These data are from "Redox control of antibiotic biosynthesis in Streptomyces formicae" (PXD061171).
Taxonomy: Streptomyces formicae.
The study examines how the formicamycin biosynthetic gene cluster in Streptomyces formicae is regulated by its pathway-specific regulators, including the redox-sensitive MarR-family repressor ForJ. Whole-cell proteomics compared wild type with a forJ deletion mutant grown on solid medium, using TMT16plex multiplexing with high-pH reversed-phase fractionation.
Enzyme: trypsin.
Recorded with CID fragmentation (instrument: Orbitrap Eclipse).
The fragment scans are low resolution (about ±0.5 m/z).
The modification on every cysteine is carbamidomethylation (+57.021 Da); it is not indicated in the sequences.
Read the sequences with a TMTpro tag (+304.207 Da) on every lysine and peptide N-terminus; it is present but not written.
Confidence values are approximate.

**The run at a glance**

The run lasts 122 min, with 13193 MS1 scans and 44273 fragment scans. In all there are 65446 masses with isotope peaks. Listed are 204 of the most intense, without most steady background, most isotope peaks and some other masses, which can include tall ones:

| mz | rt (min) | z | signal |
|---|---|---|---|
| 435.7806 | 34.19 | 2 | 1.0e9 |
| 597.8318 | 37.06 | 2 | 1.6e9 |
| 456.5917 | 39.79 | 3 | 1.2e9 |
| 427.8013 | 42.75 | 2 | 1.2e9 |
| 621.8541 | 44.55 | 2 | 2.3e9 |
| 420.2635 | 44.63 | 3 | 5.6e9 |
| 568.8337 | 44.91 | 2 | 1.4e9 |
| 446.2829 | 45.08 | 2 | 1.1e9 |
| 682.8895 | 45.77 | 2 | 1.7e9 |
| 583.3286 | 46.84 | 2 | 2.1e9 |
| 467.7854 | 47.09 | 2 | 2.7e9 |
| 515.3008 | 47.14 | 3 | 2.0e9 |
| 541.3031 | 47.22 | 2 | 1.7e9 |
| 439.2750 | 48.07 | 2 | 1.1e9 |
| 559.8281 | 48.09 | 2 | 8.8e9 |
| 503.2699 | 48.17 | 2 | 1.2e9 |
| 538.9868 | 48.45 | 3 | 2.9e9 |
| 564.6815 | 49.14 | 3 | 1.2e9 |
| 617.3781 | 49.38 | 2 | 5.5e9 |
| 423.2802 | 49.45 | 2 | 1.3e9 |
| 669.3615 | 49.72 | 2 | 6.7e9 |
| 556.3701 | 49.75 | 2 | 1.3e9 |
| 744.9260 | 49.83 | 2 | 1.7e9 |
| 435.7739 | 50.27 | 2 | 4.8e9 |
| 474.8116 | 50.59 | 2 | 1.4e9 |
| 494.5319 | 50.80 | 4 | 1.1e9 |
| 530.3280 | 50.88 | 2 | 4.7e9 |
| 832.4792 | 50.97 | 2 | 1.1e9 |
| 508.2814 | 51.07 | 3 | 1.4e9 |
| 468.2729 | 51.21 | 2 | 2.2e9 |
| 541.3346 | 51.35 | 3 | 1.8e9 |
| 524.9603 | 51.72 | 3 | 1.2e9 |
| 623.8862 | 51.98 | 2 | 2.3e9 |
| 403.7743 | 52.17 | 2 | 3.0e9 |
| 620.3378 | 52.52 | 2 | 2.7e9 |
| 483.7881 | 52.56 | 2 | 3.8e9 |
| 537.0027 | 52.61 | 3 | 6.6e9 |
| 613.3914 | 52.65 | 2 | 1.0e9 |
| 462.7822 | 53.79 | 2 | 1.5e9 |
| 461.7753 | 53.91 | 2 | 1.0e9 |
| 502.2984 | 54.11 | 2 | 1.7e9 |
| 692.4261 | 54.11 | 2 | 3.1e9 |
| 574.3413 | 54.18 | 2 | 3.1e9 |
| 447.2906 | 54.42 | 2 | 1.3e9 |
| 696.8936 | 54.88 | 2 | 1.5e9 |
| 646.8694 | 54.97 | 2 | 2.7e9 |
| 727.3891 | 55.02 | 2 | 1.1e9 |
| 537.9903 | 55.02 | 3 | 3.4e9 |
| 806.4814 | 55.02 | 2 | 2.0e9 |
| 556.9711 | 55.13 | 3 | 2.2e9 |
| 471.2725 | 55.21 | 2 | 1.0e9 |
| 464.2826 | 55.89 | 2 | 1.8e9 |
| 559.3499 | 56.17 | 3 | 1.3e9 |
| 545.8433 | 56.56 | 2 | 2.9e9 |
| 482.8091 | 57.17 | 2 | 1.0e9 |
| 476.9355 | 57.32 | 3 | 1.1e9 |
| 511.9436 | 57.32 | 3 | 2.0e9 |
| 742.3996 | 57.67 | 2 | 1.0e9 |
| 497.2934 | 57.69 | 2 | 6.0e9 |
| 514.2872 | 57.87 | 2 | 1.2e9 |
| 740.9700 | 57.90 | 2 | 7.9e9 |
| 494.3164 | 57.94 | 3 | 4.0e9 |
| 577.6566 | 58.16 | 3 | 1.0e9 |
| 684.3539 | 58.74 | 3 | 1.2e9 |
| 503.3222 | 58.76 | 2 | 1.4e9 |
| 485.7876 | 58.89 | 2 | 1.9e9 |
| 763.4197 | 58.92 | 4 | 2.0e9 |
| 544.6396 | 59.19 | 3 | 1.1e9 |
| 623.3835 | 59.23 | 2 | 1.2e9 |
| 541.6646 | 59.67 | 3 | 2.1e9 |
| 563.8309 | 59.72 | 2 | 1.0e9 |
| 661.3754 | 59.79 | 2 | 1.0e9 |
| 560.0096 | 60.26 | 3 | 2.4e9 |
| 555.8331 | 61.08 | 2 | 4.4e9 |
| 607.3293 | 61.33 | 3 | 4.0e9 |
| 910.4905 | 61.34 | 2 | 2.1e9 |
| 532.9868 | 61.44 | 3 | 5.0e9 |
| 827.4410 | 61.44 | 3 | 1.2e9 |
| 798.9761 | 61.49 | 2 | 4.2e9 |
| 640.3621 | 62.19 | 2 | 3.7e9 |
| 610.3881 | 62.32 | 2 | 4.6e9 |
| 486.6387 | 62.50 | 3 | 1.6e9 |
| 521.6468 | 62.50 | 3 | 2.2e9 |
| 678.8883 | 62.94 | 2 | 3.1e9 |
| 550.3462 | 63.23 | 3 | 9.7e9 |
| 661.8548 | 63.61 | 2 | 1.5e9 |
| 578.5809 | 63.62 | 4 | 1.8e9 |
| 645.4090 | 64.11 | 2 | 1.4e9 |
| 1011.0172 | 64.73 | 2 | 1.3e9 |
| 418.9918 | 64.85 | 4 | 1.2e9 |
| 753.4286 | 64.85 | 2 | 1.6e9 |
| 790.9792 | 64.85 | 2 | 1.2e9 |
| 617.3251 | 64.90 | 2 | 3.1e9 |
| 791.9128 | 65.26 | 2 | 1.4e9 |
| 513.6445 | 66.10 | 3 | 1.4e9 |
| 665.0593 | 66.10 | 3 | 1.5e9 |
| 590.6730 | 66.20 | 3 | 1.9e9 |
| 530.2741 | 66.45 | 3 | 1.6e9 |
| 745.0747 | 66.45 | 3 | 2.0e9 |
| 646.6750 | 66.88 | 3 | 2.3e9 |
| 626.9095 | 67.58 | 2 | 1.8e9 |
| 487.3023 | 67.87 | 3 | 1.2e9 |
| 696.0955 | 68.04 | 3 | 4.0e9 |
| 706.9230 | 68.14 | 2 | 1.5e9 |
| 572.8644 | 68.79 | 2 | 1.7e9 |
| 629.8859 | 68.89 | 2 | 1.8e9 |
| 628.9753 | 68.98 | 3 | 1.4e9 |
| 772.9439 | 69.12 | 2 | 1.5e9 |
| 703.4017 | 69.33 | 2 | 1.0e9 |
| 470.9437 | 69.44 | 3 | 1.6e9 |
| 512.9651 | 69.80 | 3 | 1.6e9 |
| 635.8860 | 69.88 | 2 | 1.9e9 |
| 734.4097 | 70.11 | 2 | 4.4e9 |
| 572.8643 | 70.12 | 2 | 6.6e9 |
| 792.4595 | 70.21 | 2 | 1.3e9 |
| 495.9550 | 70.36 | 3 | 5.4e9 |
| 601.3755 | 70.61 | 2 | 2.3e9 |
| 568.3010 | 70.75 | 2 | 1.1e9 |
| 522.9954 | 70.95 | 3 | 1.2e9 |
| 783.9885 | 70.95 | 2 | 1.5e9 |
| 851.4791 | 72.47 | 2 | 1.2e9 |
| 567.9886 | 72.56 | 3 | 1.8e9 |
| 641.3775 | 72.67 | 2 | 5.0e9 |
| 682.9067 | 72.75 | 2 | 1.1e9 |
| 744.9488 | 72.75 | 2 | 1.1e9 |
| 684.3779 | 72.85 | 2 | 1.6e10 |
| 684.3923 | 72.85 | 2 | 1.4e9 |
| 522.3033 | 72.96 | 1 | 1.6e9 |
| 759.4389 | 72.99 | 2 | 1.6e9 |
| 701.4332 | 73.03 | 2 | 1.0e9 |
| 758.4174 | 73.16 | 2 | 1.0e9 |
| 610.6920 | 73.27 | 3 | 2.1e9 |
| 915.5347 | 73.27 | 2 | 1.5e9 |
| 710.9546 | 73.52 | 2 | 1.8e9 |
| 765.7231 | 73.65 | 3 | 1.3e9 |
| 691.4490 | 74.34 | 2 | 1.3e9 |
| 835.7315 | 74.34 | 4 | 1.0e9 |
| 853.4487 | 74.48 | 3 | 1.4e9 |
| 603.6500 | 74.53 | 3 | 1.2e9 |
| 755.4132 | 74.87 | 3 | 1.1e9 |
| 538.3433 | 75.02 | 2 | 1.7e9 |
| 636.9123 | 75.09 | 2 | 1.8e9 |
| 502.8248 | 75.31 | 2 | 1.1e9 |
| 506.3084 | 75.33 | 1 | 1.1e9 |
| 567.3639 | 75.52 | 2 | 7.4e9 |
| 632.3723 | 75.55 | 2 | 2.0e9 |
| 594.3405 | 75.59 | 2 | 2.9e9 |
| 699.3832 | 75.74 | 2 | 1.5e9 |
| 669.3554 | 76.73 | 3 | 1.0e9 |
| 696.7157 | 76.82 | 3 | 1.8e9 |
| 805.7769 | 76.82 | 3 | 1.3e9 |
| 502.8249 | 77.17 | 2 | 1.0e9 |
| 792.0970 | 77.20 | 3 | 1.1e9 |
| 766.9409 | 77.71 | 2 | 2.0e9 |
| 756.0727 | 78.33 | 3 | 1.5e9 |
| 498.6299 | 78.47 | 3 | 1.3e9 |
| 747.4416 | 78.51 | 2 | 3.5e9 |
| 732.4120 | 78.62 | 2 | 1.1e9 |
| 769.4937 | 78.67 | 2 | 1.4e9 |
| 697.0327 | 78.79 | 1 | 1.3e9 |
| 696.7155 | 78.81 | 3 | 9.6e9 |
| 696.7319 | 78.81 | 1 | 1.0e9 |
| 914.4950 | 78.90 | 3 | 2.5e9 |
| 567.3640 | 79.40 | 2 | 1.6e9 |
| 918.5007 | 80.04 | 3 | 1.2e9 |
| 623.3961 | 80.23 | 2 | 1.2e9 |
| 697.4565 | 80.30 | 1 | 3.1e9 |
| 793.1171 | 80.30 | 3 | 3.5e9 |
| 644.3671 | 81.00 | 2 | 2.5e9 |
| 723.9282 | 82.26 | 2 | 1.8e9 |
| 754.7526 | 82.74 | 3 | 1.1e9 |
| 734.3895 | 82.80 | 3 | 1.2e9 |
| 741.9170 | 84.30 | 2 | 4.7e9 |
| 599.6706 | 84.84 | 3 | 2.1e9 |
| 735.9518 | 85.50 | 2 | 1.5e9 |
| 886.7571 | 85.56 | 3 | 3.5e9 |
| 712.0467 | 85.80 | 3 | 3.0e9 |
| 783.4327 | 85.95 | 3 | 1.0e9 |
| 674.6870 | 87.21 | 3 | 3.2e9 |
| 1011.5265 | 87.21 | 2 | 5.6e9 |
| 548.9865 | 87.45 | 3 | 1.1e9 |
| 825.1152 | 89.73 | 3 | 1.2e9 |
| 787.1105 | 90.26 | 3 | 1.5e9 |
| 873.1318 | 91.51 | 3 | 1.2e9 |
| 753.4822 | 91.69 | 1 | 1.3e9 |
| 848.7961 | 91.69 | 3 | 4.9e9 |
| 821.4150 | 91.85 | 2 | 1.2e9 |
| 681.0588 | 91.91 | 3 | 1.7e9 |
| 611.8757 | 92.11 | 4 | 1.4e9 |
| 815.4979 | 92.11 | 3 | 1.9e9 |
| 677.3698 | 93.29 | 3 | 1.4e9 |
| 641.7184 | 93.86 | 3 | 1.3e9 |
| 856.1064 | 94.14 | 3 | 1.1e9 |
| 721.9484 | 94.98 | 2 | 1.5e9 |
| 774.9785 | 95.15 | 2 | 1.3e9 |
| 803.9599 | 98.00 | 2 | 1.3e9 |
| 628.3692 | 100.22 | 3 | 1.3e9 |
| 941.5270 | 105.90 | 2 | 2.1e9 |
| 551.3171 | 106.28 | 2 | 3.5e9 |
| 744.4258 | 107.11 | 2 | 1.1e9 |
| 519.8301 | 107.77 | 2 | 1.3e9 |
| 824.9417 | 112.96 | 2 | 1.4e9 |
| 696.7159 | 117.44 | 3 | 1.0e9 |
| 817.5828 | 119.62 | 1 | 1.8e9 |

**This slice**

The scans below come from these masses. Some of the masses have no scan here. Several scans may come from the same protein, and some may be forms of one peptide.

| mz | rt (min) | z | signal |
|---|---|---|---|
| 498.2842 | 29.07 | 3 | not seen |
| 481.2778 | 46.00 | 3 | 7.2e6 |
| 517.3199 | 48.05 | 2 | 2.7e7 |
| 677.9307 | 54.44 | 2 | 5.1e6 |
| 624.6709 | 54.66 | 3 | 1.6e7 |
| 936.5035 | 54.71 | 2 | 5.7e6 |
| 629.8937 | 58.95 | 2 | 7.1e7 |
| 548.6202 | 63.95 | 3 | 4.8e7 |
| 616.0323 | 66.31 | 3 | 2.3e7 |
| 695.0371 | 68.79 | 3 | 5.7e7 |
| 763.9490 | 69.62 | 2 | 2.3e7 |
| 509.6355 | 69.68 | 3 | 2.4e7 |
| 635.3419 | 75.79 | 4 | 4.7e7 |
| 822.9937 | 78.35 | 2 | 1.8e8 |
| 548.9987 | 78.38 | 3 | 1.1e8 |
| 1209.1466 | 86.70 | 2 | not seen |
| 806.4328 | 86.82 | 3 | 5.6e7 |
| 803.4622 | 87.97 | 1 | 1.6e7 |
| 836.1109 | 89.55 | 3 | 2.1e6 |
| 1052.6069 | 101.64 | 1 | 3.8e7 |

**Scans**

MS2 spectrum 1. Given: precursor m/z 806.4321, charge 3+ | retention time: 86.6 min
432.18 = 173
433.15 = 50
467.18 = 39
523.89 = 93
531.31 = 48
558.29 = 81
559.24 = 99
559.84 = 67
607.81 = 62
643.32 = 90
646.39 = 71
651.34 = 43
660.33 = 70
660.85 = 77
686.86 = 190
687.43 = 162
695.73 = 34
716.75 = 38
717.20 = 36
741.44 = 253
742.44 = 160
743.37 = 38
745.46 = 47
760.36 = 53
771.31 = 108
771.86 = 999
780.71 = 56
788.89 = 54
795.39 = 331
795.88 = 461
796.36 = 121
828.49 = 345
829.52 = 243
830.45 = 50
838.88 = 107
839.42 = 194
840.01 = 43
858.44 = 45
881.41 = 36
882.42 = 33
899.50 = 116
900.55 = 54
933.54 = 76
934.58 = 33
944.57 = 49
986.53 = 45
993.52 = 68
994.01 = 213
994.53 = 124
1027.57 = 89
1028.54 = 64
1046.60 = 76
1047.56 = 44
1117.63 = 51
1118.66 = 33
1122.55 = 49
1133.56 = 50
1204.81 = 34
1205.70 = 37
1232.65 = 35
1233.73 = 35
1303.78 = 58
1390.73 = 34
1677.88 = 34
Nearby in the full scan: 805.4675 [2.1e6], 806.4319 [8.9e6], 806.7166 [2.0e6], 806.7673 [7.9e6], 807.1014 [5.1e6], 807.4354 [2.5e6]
Explained peaks:
ion	m/z
y3 +QER	432.18
y4 +V	531.31
y6 +PL	741.44
y7 +S	828.49
y8 +A	899.50
y9 +Q	1027.57
b6	933.54
b7 +L	1046.60
b7 2+	523.89
b8 +A	1117.63
b8 2+	559.24
b9 +D	1232.65
b11 +SA	1390.73
b13 2+ +QA	795.88
b14 2+ +S	839.42
b17 2+ +PLV	994.01
y8-H2O	881.41
y3 isotope	433.15
y8 isotope	900.55
b6 isotope	934.58
b7 isotope	1047.56
b8 isotope	1118.66
Rank 1: ELLDSALADSAQASPLVQER
Match confidence: 0.99
Other possibilities: none

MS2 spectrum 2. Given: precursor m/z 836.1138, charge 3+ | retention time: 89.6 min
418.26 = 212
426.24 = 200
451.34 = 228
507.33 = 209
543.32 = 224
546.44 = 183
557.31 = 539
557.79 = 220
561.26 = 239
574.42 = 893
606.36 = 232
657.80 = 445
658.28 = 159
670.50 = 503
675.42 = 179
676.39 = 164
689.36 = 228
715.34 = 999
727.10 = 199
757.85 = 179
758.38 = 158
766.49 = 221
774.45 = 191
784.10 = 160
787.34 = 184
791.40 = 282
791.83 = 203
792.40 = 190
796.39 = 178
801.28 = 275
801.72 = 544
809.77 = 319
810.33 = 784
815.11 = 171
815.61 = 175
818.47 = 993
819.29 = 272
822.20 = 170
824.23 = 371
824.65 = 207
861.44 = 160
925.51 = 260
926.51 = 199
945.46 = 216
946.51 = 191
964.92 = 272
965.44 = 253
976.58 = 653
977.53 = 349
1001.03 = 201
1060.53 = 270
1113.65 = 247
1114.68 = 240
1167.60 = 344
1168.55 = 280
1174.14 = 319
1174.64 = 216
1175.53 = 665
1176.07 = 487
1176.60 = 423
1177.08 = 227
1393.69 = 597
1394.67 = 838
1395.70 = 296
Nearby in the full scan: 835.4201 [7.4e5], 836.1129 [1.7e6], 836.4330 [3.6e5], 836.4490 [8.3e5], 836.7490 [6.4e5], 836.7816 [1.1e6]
Explained peaks:
ion	m/z
y5	507.33
y6 +V	606.36
y8 +AF	824.23
y9 +T	925.51
y11 +LE	1167.60
y13 +PE	1393.69
b4	675.42
b5 +V	774.45
b6 +S	861.44
b7 +D	976.58
b8 +H	1113.65
b8 2+	557.31
b10 2+ +PE	670.50
b11 2+ +L	727.10
b12 2+ +E	791.40
b7 isotope	977.53
y11 isotope	1168.55
Rank 1: VTAVVSDHPELETAFVGAFGR
Match confidence: 0.99
Other possibilities: none

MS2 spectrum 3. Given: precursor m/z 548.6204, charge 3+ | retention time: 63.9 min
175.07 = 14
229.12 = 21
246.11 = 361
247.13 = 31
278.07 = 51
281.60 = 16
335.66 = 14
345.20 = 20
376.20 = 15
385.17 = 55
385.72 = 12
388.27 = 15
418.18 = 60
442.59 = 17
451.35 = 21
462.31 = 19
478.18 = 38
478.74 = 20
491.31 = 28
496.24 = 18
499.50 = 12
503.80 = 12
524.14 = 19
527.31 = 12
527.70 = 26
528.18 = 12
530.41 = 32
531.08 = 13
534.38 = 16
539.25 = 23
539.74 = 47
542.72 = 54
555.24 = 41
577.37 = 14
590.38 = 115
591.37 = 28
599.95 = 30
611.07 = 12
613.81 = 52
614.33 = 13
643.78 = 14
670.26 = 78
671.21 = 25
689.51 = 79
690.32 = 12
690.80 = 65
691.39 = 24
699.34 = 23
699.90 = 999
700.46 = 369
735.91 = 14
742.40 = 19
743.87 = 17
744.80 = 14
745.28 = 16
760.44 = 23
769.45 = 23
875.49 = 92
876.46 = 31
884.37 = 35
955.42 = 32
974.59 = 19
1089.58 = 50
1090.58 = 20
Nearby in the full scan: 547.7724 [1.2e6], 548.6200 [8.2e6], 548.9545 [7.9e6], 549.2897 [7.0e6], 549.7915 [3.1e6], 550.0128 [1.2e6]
Explained peaks:
ion	m/z
y2 +AR	246.11
y4 +GD	418.18
y5 +H	555.24
y6 +D	670.26
y7 +V	769.45
y8 +D	884.37
y9 +A	955.42
y9 2+	478.18
y10 2+ +V	527.70
b1 +W	491.31
b2 +V	590.38
b3 +V	689.51
b4 +A	760.44
b5 +D	875.49
b6 +V	974.59
b7 +D	1089.58
b8 2+ +H	613.81
b10 2+ +GD	699.90
y2-NH3	229.12
b10-H2O 2+	690.80
b2 isotope	591.37
y6 isotope	671.21
b3 isotope	690.32
b5 isotope	876.46
b7 isotope	1090.58
Rank 1: WVVADVDHGDAR
Match confidence: 0.99
Other possibilities: none

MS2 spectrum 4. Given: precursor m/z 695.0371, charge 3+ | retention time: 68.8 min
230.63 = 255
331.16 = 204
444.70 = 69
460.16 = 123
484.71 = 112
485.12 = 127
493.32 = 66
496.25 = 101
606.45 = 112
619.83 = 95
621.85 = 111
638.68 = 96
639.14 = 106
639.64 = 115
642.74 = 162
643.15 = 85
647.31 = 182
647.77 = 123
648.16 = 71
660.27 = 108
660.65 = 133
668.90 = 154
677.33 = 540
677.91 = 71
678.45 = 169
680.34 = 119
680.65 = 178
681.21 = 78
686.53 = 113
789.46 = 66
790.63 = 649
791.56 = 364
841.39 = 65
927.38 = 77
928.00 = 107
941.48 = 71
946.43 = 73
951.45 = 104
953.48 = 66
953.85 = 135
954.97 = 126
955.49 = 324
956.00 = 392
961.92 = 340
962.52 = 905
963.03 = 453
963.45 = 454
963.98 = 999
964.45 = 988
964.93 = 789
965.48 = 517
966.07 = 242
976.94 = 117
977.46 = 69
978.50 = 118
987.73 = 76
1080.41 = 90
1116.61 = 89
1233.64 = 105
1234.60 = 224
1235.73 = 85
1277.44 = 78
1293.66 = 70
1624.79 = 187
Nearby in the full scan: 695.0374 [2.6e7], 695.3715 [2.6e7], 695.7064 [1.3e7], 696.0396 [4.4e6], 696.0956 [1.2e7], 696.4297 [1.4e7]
Explained peaks:
ion	m/z
y2 +RR	331.16
y3 +E	460.16
y3 2+	230.63
y10	1293.66
y10 2+	647.31
b2 +ST	493.32
b3 +L	606.45
b4 +A	677.33
b5 +L	790.63
b9 2+	639.64
b14 2+	955.49
y7-NH3	951.45
y8-NH3	1080.41
y7 2+ or b7-H2O 2+	484.71
b5 isotope	791.56
Rank 1: STLALPVEYTEDERR
Match confidence: 0.99
Other possibilities: none

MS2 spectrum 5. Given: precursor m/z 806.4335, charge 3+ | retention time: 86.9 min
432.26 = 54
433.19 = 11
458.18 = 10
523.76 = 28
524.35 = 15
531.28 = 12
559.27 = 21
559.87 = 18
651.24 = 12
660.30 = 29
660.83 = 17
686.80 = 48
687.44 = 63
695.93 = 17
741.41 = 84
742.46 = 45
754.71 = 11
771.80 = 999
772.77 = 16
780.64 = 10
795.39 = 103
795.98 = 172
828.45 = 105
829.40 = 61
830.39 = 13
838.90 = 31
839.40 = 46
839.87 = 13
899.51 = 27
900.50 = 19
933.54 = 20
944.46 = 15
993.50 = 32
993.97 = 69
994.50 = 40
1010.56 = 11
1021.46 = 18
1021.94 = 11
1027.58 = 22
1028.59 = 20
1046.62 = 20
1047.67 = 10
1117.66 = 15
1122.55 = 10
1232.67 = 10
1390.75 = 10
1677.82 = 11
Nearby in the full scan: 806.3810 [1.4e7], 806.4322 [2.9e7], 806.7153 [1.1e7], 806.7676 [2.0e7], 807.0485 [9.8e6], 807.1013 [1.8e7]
Same precursor as scan 1 and at about the same time. Shared peaks include that scan's b13 2+, b14 2+, b17 2+, y3, y6, y7, y8 and y9.
Explained peaks:
ion	m/z
y3 +QER	432.26
y6 +PLV	741.41
y7 +S	828.45
y8 +A	899.51
y9 +Q	1027.58
b6	933.54
b7 +L	1046.62
b7 2+	523.76
b8 +A	1117.66
b8 2+	559.27
b9 +D	1232.67
b11 +SA	1390.75
b13 2+ +QA	795.39
b14 2+ +S	839.40
b17 2+ +PLV	993.97
y3 isotope	433.19
y6 isotope	742.46
y7 isotope	829.40
y8 isotope	900.50
b7 isotope	1047.67
Rank 1: ELLDSALADSAQASPLVQER
Match confidence: 0.99
Other possibilities: none

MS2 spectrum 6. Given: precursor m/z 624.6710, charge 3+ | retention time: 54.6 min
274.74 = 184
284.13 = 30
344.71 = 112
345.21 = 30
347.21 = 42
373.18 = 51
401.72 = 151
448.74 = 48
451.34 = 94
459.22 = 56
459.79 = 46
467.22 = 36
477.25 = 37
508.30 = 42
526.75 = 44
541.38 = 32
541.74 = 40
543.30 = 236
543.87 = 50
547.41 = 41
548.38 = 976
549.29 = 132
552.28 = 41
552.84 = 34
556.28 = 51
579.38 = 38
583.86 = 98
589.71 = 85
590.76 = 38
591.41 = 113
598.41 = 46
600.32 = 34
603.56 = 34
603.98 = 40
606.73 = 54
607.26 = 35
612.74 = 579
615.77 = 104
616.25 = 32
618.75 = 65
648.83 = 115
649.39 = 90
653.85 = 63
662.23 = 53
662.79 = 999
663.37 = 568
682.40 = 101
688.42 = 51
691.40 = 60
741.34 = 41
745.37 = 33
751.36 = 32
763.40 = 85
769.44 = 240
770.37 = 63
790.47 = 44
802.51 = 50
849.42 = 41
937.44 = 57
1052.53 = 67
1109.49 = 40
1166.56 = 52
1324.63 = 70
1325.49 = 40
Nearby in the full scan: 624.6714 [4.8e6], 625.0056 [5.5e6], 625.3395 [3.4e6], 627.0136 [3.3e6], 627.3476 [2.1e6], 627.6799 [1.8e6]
Explained peaks:
ion	m/z
y1 +K	451.34
y2 +P	548.38
y2 2+	274.74
y3 +T	649.39
y5 +GG	763.40
y9 2+	552.28
b3 +YDV	682.40
b4 +S	769.44
b6 +PA	937.44
b7 +D	1052.53
b7 2+	526.75
b8 +G	1109.49
b9 +G	1166.56
b9 2+	583.86
b10 2+ +G	612.74
b11 +T	1324.63
b11 2+	662.79
y4-H2O	688.42
y5-H2O	745.37
y6-H2O	802.51
y6-H2O 2+	401.72
y9-H2O 2+	543.30
b4-H2O	751.36
b11-H2O 2+	653.85
y2 isotope	549.29
b4 isotope	770.37
b11 isotope	1325.49
Rank 1: YDVSPADGGGTPK
Match confidence: 0.99
Other possibilities: none

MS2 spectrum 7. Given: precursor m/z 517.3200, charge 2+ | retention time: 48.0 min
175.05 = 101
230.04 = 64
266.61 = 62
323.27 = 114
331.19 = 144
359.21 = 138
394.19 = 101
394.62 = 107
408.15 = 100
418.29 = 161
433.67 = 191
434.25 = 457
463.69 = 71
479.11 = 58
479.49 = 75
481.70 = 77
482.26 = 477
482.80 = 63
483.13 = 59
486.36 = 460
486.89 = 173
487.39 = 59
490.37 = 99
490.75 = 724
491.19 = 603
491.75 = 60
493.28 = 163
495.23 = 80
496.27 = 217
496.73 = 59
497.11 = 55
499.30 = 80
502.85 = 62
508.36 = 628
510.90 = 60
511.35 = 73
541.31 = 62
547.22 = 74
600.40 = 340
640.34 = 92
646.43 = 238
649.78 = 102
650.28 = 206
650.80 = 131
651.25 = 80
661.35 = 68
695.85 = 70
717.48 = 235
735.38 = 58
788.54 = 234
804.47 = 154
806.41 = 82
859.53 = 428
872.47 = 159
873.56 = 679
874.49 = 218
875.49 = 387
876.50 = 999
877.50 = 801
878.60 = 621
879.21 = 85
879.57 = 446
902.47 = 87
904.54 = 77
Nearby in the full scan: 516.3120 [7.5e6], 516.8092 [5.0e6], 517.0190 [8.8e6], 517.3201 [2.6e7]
Explained peaks:
ion	m/z
y1 +R	175.05
y6	600.40
b1 +E	434.25
b2 +I	547.22
b3 +V	646.43
b4 +A	717.48
b5 +A	788.54
b6 +A	859.53
precursor-H2O 2+	508.36
Rank 1: EIVAAAR
Match confidence: 0.45
Other possibilities: ELVAAAR, 0.45

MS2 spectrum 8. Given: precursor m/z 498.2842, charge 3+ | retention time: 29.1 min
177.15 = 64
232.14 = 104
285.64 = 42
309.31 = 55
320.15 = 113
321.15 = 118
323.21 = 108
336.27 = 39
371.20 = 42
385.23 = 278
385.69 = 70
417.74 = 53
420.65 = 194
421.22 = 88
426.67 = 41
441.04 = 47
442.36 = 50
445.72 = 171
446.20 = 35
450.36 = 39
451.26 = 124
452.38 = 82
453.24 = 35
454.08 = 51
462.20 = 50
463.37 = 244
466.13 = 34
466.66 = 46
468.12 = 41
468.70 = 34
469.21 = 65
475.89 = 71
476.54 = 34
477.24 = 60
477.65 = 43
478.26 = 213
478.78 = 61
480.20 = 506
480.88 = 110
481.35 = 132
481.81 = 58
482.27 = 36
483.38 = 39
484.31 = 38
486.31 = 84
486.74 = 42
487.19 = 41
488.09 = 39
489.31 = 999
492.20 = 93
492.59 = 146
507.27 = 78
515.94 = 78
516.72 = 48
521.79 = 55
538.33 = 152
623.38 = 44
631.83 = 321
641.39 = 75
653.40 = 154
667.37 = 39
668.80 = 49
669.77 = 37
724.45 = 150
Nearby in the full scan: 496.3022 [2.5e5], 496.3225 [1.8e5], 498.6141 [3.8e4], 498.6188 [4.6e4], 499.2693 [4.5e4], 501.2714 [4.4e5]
Explained peaks:
ion	m/z
y1 +K	451.26
y2 +S	538.33
y3 +D	653.40
y4 +A	724.45
b1 +H	442.36
b3 +QA	641.39
b3 2+	321.15
b4 2+ +Q	385.23
b5 2+ +A	420.65
b6 2+ +D	478.26
precursor-H2O 3+	492.59
Rank 1: HQAQADSK
Match confidence: 0.99
Other possibilities: none

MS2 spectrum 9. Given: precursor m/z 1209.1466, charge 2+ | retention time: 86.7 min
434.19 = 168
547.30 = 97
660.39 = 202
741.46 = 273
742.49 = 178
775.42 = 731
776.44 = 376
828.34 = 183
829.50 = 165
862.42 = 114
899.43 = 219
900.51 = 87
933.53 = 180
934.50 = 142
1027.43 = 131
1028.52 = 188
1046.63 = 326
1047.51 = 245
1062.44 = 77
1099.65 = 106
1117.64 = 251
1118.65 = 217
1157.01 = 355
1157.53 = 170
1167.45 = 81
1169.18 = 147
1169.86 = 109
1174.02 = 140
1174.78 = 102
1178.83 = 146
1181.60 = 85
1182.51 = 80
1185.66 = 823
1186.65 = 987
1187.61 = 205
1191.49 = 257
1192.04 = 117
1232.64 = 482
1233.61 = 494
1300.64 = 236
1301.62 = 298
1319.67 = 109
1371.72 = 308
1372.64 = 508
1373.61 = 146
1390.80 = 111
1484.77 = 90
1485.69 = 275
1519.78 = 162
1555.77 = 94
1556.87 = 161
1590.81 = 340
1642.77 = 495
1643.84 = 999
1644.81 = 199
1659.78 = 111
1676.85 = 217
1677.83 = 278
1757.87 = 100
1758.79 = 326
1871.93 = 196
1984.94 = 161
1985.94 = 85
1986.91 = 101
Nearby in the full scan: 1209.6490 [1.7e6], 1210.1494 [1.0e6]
The same neutral mass as scan 5, at another charge and at about the same time. Recurring here: scan 5's b7, b8, b9, b11, y6, y7, y8 and y9.
Explained peaks:
ion	m/z
y6	741.46
y7 +S	828.34
y8 +A	899.43
y9 +Q	1027.43
y11 +SA	1185.66
y12 +D	1300.64
y13 +A	1371.72
y14 +L	1484.77
y15 +A	1555.77
y16 +S	1642.77
y17 +D	1757.87
b1 +E	434.19
b2 +L	547.30
b3 +L	660.39
b4 +D	775.42
b5 +S	862.42
b6 +A	933.53
b7 +L	1046.63
b8 +A	1117.64
b9 +D	1232.64
b10 +S	1319.67
b11 +A	1390.80
b14 +QAS	1676.85
b7-H2O	1028.52
b8-H2O	1099.65
b10-H2O	1301.62
b11-H2O	1372.64
b14-NH3	1659.78
b4 isotope	776.44
y8 isotope	900.51
b7 isotope	1047.51
b8 isotope	1118.65
b11-H2O isotope	1373.61
b14 isotope	1677.83
Rank 1: ELLDSALADSAQASPLVQER
Match confidence: 0.99
Other possibilities: none

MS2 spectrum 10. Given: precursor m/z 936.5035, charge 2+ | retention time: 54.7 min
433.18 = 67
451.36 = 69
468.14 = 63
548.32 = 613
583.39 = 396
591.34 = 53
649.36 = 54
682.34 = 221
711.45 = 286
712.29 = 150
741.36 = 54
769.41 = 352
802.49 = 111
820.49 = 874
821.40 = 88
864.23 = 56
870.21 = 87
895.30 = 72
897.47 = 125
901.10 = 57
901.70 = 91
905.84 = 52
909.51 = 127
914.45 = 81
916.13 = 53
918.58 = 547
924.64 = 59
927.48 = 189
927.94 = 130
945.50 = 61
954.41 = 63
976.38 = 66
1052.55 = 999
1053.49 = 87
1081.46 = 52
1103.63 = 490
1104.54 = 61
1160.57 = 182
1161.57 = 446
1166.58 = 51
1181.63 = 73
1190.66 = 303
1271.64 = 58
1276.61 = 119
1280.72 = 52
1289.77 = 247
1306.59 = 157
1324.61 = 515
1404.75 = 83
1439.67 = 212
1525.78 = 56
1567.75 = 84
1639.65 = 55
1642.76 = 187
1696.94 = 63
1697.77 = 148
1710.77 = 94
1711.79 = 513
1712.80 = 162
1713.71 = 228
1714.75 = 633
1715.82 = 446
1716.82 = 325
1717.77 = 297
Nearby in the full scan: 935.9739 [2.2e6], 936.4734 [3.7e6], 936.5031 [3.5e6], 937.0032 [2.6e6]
The same neutral mass as scan 6, at another charge and at about the same time. Shared peaks include that scan's b3, b4, b7, b9, b11, y1, y2 and y3.
Explained peaks:
ion	m/z
y1 +K	451.36
y2 +P	548.32
y3 +T	649.36
y6 +GGG	820.49
y9 +PAD	1103.63
y10 +S	1190.66
y11 +V	1289.77
y12 +D	1404.75
b2 +YD	583.39
b3 +V	682.34
b4 +S	769.41
b7 +PAD	1052.55
b9 +GG	1166.58
b11 +GT	1324.61
y6-H2O	802.49
y11-H2O	1271.64
b11-H2O	1306.59
a4	741.36
a6	909.51
precursor-H2O 2+	927.48
y6 isotope	821.40
b7 isotope	1053.49
y9 isotope	1104.54
Rank 1: YDVSPADGGGTPK
Match confidence: 0.99
Other possibilities: none

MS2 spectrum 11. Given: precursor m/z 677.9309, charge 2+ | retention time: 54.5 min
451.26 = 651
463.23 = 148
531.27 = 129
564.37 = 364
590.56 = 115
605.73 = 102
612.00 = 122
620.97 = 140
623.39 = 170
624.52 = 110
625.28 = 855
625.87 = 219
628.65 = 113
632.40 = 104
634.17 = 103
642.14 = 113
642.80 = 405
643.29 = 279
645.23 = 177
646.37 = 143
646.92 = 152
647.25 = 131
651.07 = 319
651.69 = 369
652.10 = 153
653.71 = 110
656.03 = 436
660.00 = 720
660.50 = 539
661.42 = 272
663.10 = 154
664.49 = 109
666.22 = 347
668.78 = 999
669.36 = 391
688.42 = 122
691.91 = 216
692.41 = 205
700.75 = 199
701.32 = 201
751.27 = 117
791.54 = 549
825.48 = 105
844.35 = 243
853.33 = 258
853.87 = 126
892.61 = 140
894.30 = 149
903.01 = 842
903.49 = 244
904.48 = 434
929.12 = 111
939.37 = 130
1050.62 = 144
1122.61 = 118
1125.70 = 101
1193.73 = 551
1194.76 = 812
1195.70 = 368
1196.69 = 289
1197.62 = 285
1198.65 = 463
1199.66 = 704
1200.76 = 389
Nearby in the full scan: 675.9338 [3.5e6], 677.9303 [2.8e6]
Explained peaks:
ion	m/z
y1 +K	451.26
y4 +QVL	791.54
y5 +T	892.61
b2 +GT	463.23
b4 +TQ	692.41
b6 +VL	904.48
y2 or b3	564.37
precursor-H2O 2+	668.78
Rank 1: GTTQVLK
Match confidence: 0.95
Other possibilities: none

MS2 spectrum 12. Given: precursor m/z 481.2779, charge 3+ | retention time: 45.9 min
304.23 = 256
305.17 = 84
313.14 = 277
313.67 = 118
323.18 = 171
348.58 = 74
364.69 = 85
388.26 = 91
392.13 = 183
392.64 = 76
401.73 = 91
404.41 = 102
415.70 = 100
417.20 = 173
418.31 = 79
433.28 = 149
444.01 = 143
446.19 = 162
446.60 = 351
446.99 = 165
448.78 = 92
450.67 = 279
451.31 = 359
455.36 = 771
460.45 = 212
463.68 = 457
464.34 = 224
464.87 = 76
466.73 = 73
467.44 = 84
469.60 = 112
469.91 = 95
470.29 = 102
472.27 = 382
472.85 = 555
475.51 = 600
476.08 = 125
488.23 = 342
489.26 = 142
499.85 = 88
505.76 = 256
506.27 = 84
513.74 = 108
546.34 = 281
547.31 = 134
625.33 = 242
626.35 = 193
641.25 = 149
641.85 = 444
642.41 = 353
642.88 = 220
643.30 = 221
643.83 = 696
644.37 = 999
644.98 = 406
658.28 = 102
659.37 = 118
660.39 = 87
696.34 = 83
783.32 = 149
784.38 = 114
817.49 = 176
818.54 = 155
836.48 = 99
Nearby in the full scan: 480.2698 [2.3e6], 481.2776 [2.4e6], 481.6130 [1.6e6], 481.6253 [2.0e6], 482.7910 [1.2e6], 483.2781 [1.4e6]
Explained peaks:
ion	m/z
y4	417.20
y5 +A	488.23
y6 +H	625.33
y6 2+	313.14
y7 +A	696.34
y7 2+	348.58
y8 +S	783.32
y8 2+	392.13
y9 2+ +L	448.78
b1 +Q	433.28
b2 +L	546.34
b3 +L	659.37
b5 +SA	817.49
precursor-H2O 3+	475.51
y5 isotope	489.26
b2 isotope	547.31
Rank 1: QLLSAHANGAR
Match confidence: 0.99
Other possibilities: none

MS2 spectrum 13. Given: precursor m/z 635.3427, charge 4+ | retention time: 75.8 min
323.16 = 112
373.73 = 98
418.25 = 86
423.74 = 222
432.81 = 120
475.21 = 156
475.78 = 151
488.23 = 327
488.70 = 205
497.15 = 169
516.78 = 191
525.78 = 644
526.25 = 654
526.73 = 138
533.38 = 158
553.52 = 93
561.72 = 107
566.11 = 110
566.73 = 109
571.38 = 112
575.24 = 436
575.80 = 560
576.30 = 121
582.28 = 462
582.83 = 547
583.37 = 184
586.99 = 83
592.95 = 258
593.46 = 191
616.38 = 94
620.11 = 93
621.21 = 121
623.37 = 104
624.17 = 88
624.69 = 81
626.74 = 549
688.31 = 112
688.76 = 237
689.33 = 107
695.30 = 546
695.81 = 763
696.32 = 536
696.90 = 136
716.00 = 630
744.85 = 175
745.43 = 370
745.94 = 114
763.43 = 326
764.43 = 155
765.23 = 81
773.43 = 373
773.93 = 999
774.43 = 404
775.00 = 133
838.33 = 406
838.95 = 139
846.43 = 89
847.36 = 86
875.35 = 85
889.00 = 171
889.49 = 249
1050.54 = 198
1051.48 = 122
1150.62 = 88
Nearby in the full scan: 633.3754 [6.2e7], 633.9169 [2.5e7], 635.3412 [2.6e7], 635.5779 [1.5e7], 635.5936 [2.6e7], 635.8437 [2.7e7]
Explained peaks:
ion	m/z
y10 2+	582.28
y12 2+ +IL	695.81
y14 2+ +GV	773.93
y15 2+ +E	838.33
y16 3+ +T	592.95
b2 +LD	533.38
b4 +TE	763.43
b10 2+	688.76
y5-H2O	623.37
b3-H2O	616.38
b5-H2O	846.43
b1 or y7 2+	418.25
y9 2+ or b7 2+	525.78
y13 2+ or b11 2+	744.85
y9 or b7	1050.54
b4 isotope	764.43
Rank 1: LDTETEGVILLTNHGELSHR
Match confidence: 0.99
Other possibilities: none

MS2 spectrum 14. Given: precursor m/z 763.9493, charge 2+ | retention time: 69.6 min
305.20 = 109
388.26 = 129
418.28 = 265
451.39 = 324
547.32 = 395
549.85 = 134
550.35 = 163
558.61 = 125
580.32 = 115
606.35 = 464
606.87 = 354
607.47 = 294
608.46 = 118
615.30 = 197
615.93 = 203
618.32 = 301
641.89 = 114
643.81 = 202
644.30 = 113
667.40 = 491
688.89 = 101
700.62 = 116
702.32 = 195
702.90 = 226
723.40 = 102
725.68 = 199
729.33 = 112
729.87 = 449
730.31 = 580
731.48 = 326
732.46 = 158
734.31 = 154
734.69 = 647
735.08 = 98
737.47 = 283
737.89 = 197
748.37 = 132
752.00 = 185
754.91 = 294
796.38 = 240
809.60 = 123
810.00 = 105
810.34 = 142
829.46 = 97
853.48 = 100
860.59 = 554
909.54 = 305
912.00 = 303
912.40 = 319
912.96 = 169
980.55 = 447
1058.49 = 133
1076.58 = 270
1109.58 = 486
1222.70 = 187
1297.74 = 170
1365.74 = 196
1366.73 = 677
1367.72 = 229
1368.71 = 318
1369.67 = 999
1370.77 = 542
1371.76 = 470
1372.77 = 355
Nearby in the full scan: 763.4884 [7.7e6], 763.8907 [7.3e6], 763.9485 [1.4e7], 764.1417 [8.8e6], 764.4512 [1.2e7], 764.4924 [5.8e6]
Explained peaks:
ion	m/z
y1 +K	451.39
y2 +E	580.32
y3 +S	667.40
y4 +E	796.38
y5 +L	909.54
y6 +A	980.55
y7 +E	1109.58
b1 +L	418.28
b2 +E	547.32
b3 +A	618.32
b5 +LE	860.59
b7 +SE	1076.58
b7-H2O	1058.49
precursor-H2O 2+	754.91
Rank 1: LEALESEK
Match confidence: 0.99
Other possibilities: none

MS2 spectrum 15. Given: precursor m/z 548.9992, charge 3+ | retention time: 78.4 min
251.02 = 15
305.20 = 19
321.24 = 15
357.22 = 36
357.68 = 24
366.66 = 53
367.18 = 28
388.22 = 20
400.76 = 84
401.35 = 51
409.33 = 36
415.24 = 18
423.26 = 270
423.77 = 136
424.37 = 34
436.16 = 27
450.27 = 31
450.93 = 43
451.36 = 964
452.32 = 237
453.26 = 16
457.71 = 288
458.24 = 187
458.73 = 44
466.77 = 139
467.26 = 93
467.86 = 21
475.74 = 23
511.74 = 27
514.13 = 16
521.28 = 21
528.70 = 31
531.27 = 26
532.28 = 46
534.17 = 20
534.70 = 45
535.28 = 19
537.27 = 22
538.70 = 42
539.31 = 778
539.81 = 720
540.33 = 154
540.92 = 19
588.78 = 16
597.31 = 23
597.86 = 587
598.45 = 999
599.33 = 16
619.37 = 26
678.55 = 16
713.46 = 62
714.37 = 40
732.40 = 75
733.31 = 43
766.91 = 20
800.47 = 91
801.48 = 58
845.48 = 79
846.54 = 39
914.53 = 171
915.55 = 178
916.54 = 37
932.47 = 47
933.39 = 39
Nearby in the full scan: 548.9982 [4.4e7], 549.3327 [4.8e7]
Explained peaks:
ion	m/z
y1 +K	451.36
y3 +YV	713.46
y4 +S	800.47
y4 2+	400.76
b3 +ANE	619.37
b4 +L	732.40
b4 2+	366.66
b5 +I	845.48
b5 2+	423.26
b6 +S	932.47
b6 2+	466.77
b8 2+ +YV	597.86
b6-H2O	914.53
b7-H2O 2+	539.31
b6-H2O 2+ or y5 2+	457.71
y1 isotope	452.32
b4 isotope	733.31
y4 isotope	801.48
b5 isotope	846.54
Rank 1: ANELISYVK
Match confidence: 0.99
Other possibilities: none

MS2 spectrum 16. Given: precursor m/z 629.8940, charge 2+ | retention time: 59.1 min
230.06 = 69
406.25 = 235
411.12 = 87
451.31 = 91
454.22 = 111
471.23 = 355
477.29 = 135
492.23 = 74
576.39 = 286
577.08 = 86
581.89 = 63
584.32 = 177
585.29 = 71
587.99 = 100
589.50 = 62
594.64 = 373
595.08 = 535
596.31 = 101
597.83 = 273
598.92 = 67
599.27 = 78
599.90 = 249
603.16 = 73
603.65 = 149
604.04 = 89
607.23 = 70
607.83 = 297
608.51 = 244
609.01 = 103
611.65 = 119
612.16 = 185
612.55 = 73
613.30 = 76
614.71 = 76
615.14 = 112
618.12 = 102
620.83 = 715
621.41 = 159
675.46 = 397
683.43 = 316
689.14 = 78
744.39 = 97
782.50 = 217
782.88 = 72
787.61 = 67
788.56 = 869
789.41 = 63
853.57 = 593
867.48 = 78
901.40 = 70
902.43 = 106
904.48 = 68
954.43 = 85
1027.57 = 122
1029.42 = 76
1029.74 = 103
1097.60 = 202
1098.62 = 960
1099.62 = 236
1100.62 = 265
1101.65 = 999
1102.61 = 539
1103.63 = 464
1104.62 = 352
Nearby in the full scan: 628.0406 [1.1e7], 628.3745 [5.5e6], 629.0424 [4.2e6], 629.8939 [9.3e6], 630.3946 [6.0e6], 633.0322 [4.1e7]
Explained peaks:
ion	m/z
y5	471.23
y6 +I	584.32
y7 +V	683.43
y8 +V	782.50
y9 +A	853.57
b1 +T	406.25
b2 +A	477.29
b3 +V	576.39
b4 +V	675.46
b5 +I	788.56
b8 +PAA	1027.57
y5-NH3	454.22
b6-H2O	867.48
precursor-H2O 2+	620.83
y6 isotope	585.29
b5 isotope	789.41
Rank 1: TAVVIPAAGR
Match confidence: 0.99
Other possibilities: none

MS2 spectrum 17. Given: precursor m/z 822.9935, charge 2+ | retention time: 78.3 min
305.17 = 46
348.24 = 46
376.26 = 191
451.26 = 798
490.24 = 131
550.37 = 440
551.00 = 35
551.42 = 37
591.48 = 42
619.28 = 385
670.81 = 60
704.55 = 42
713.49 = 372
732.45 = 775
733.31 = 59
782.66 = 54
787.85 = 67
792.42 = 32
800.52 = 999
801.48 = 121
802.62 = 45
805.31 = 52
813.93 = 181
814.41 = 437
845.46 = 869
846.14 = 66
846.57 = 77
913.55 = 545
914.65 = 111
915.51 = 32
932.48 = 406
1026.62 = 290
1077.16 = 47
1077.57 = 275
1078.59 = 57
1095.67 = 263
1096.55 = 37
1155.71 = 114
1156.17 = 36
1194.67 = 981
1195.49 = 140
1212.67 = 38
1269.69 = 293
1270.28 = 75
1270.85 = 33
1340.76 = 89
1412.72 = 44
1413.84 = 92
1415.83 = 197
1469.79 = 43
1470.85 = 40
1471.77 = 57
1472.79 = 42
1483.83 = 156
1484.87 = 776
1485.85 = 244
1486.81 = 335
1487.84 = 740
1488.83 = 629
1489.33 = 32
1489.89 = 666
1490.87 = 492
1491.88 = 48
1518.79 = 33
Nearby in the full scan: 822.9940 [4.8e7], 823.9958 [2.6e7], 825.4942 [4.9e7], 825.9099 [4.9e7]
Same neutral mass as scan 15, at another charge and at about the same time. Shared peaks include that scan's b3, b4, b5, b6, y1, y3 and y4.
Explained peaks:
ion	m/z
y1 +K	451.26
y2 +V	550.37
y3 +Y	713.49
y4 +S	800.52
y5 +I	913.55
y6 +L	1026.62
y7 +E	1155.71
y8 +N	1269.69
b1 +A	376.26
b2 +N	490.24
b3 +E	619.28
b4 +L	732.45
b5 +I	845.46
b6 +S	932.48
b7 +Y	1095.67
b8 +V	1194.67
b7-H2O	1077.57
a1	348.24
precursor-H2O 2+	814.41
b4 isotope	733.31
y4 isotope	801.48
y5 isotope	914.65
b7 isotope	1096.55
b8 isotope	1195.49
Rank 1: ANELISYVK
Match confidence: 0.99
Other possibilities: none

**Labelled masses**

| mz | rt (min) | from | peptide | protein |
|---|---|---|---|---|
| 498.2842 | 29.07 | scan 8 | HQAQADSK | Helicase-like (A0A291QHH6) |
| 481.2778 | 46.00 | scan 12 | QLLSAHANGAR | Integrin-like protein (A0A291QCP1) |
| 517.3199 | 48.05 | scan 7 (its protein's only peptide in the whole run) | EIVAAAR (I or L uncertain) | gcvP (rests on one peptide) |
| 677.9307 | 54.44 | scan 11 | GTTQVLK | Integrin-like protein (A0A291QCP1) |
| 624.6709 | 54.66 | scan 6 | YDVSPADGGGTPK | Pseudouridine synthase (A0A291Q5A6) |
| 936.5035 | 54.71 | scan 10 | YDVSPADGGGTPK | Pseudouridine synthase (A0A291Q5A6) |
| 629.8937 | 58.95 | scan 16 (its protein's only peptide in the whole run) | TAVVIPAAGR | ispD (rests on one peptide) |
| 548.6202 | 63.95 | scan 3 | WVVADVDHGDAR | Helicase-like (A0A291QHH6) |
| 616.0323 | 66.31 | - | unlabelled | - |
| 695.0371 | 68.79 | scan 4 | STLALPVEYTEDERR | Helicase-like (A0A291QHH6) |
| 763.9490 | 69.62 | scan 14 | LEALESEK | Helicase-like (A0A291QHH6) |
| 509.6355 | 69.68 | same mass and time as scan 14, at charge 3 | LEALESEK | Helicase-like (A0A291QHH6) |
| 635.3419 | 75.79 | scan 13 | LDTETEGVILLTNHGELSHR | Pseudouridine synthase (A0A291Q5A6) |
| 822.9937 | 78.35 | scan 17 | ANELISYVK | Helicase-like (A0A291QHH6) |
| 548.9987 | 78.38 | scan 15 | ANELISYVK | Helicase-like (A0A291QHH6) |
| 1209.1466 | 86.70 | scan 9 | ELLDSALADSAQASPLVQER | Helicase-like (A0A291QHH6) |
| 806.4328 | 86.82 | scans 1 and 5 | ELLDSALADSAQASPLVQER | Helicase-like (A0A291QHH6) |
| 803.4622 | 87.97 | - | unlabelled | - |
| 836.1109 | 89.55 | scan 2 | VTAVVSDHPELETAFVGAFGR | Helicase-like (A0A291QHH6) |
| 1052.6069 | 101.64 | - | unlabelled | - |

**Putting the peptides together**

- Scans 1, 2, 3, 4, 5, 8, 9, 14, 15 and 17: 7 peptides of Helicase-like (KY5_6034, A0A291QHH6). These scans cover residues 45-56, 383-397, 519-535, 869-889, 933-952 and 1040-1047 of its 1081 residues.
- Scans 6, 10 and 13: 2 peptides of Pseudouridine synthase (KY5_1668c, A0A291Q5A6). These scans cover residues 65-77 and 247-266 of its 383 residues.
- Scans 11 and 12: 2 peptides of Integrin-like protein (KY5_4226c, A0A291QCP1). These scans cover residues 116-126 and 399-405 of its 460 residues.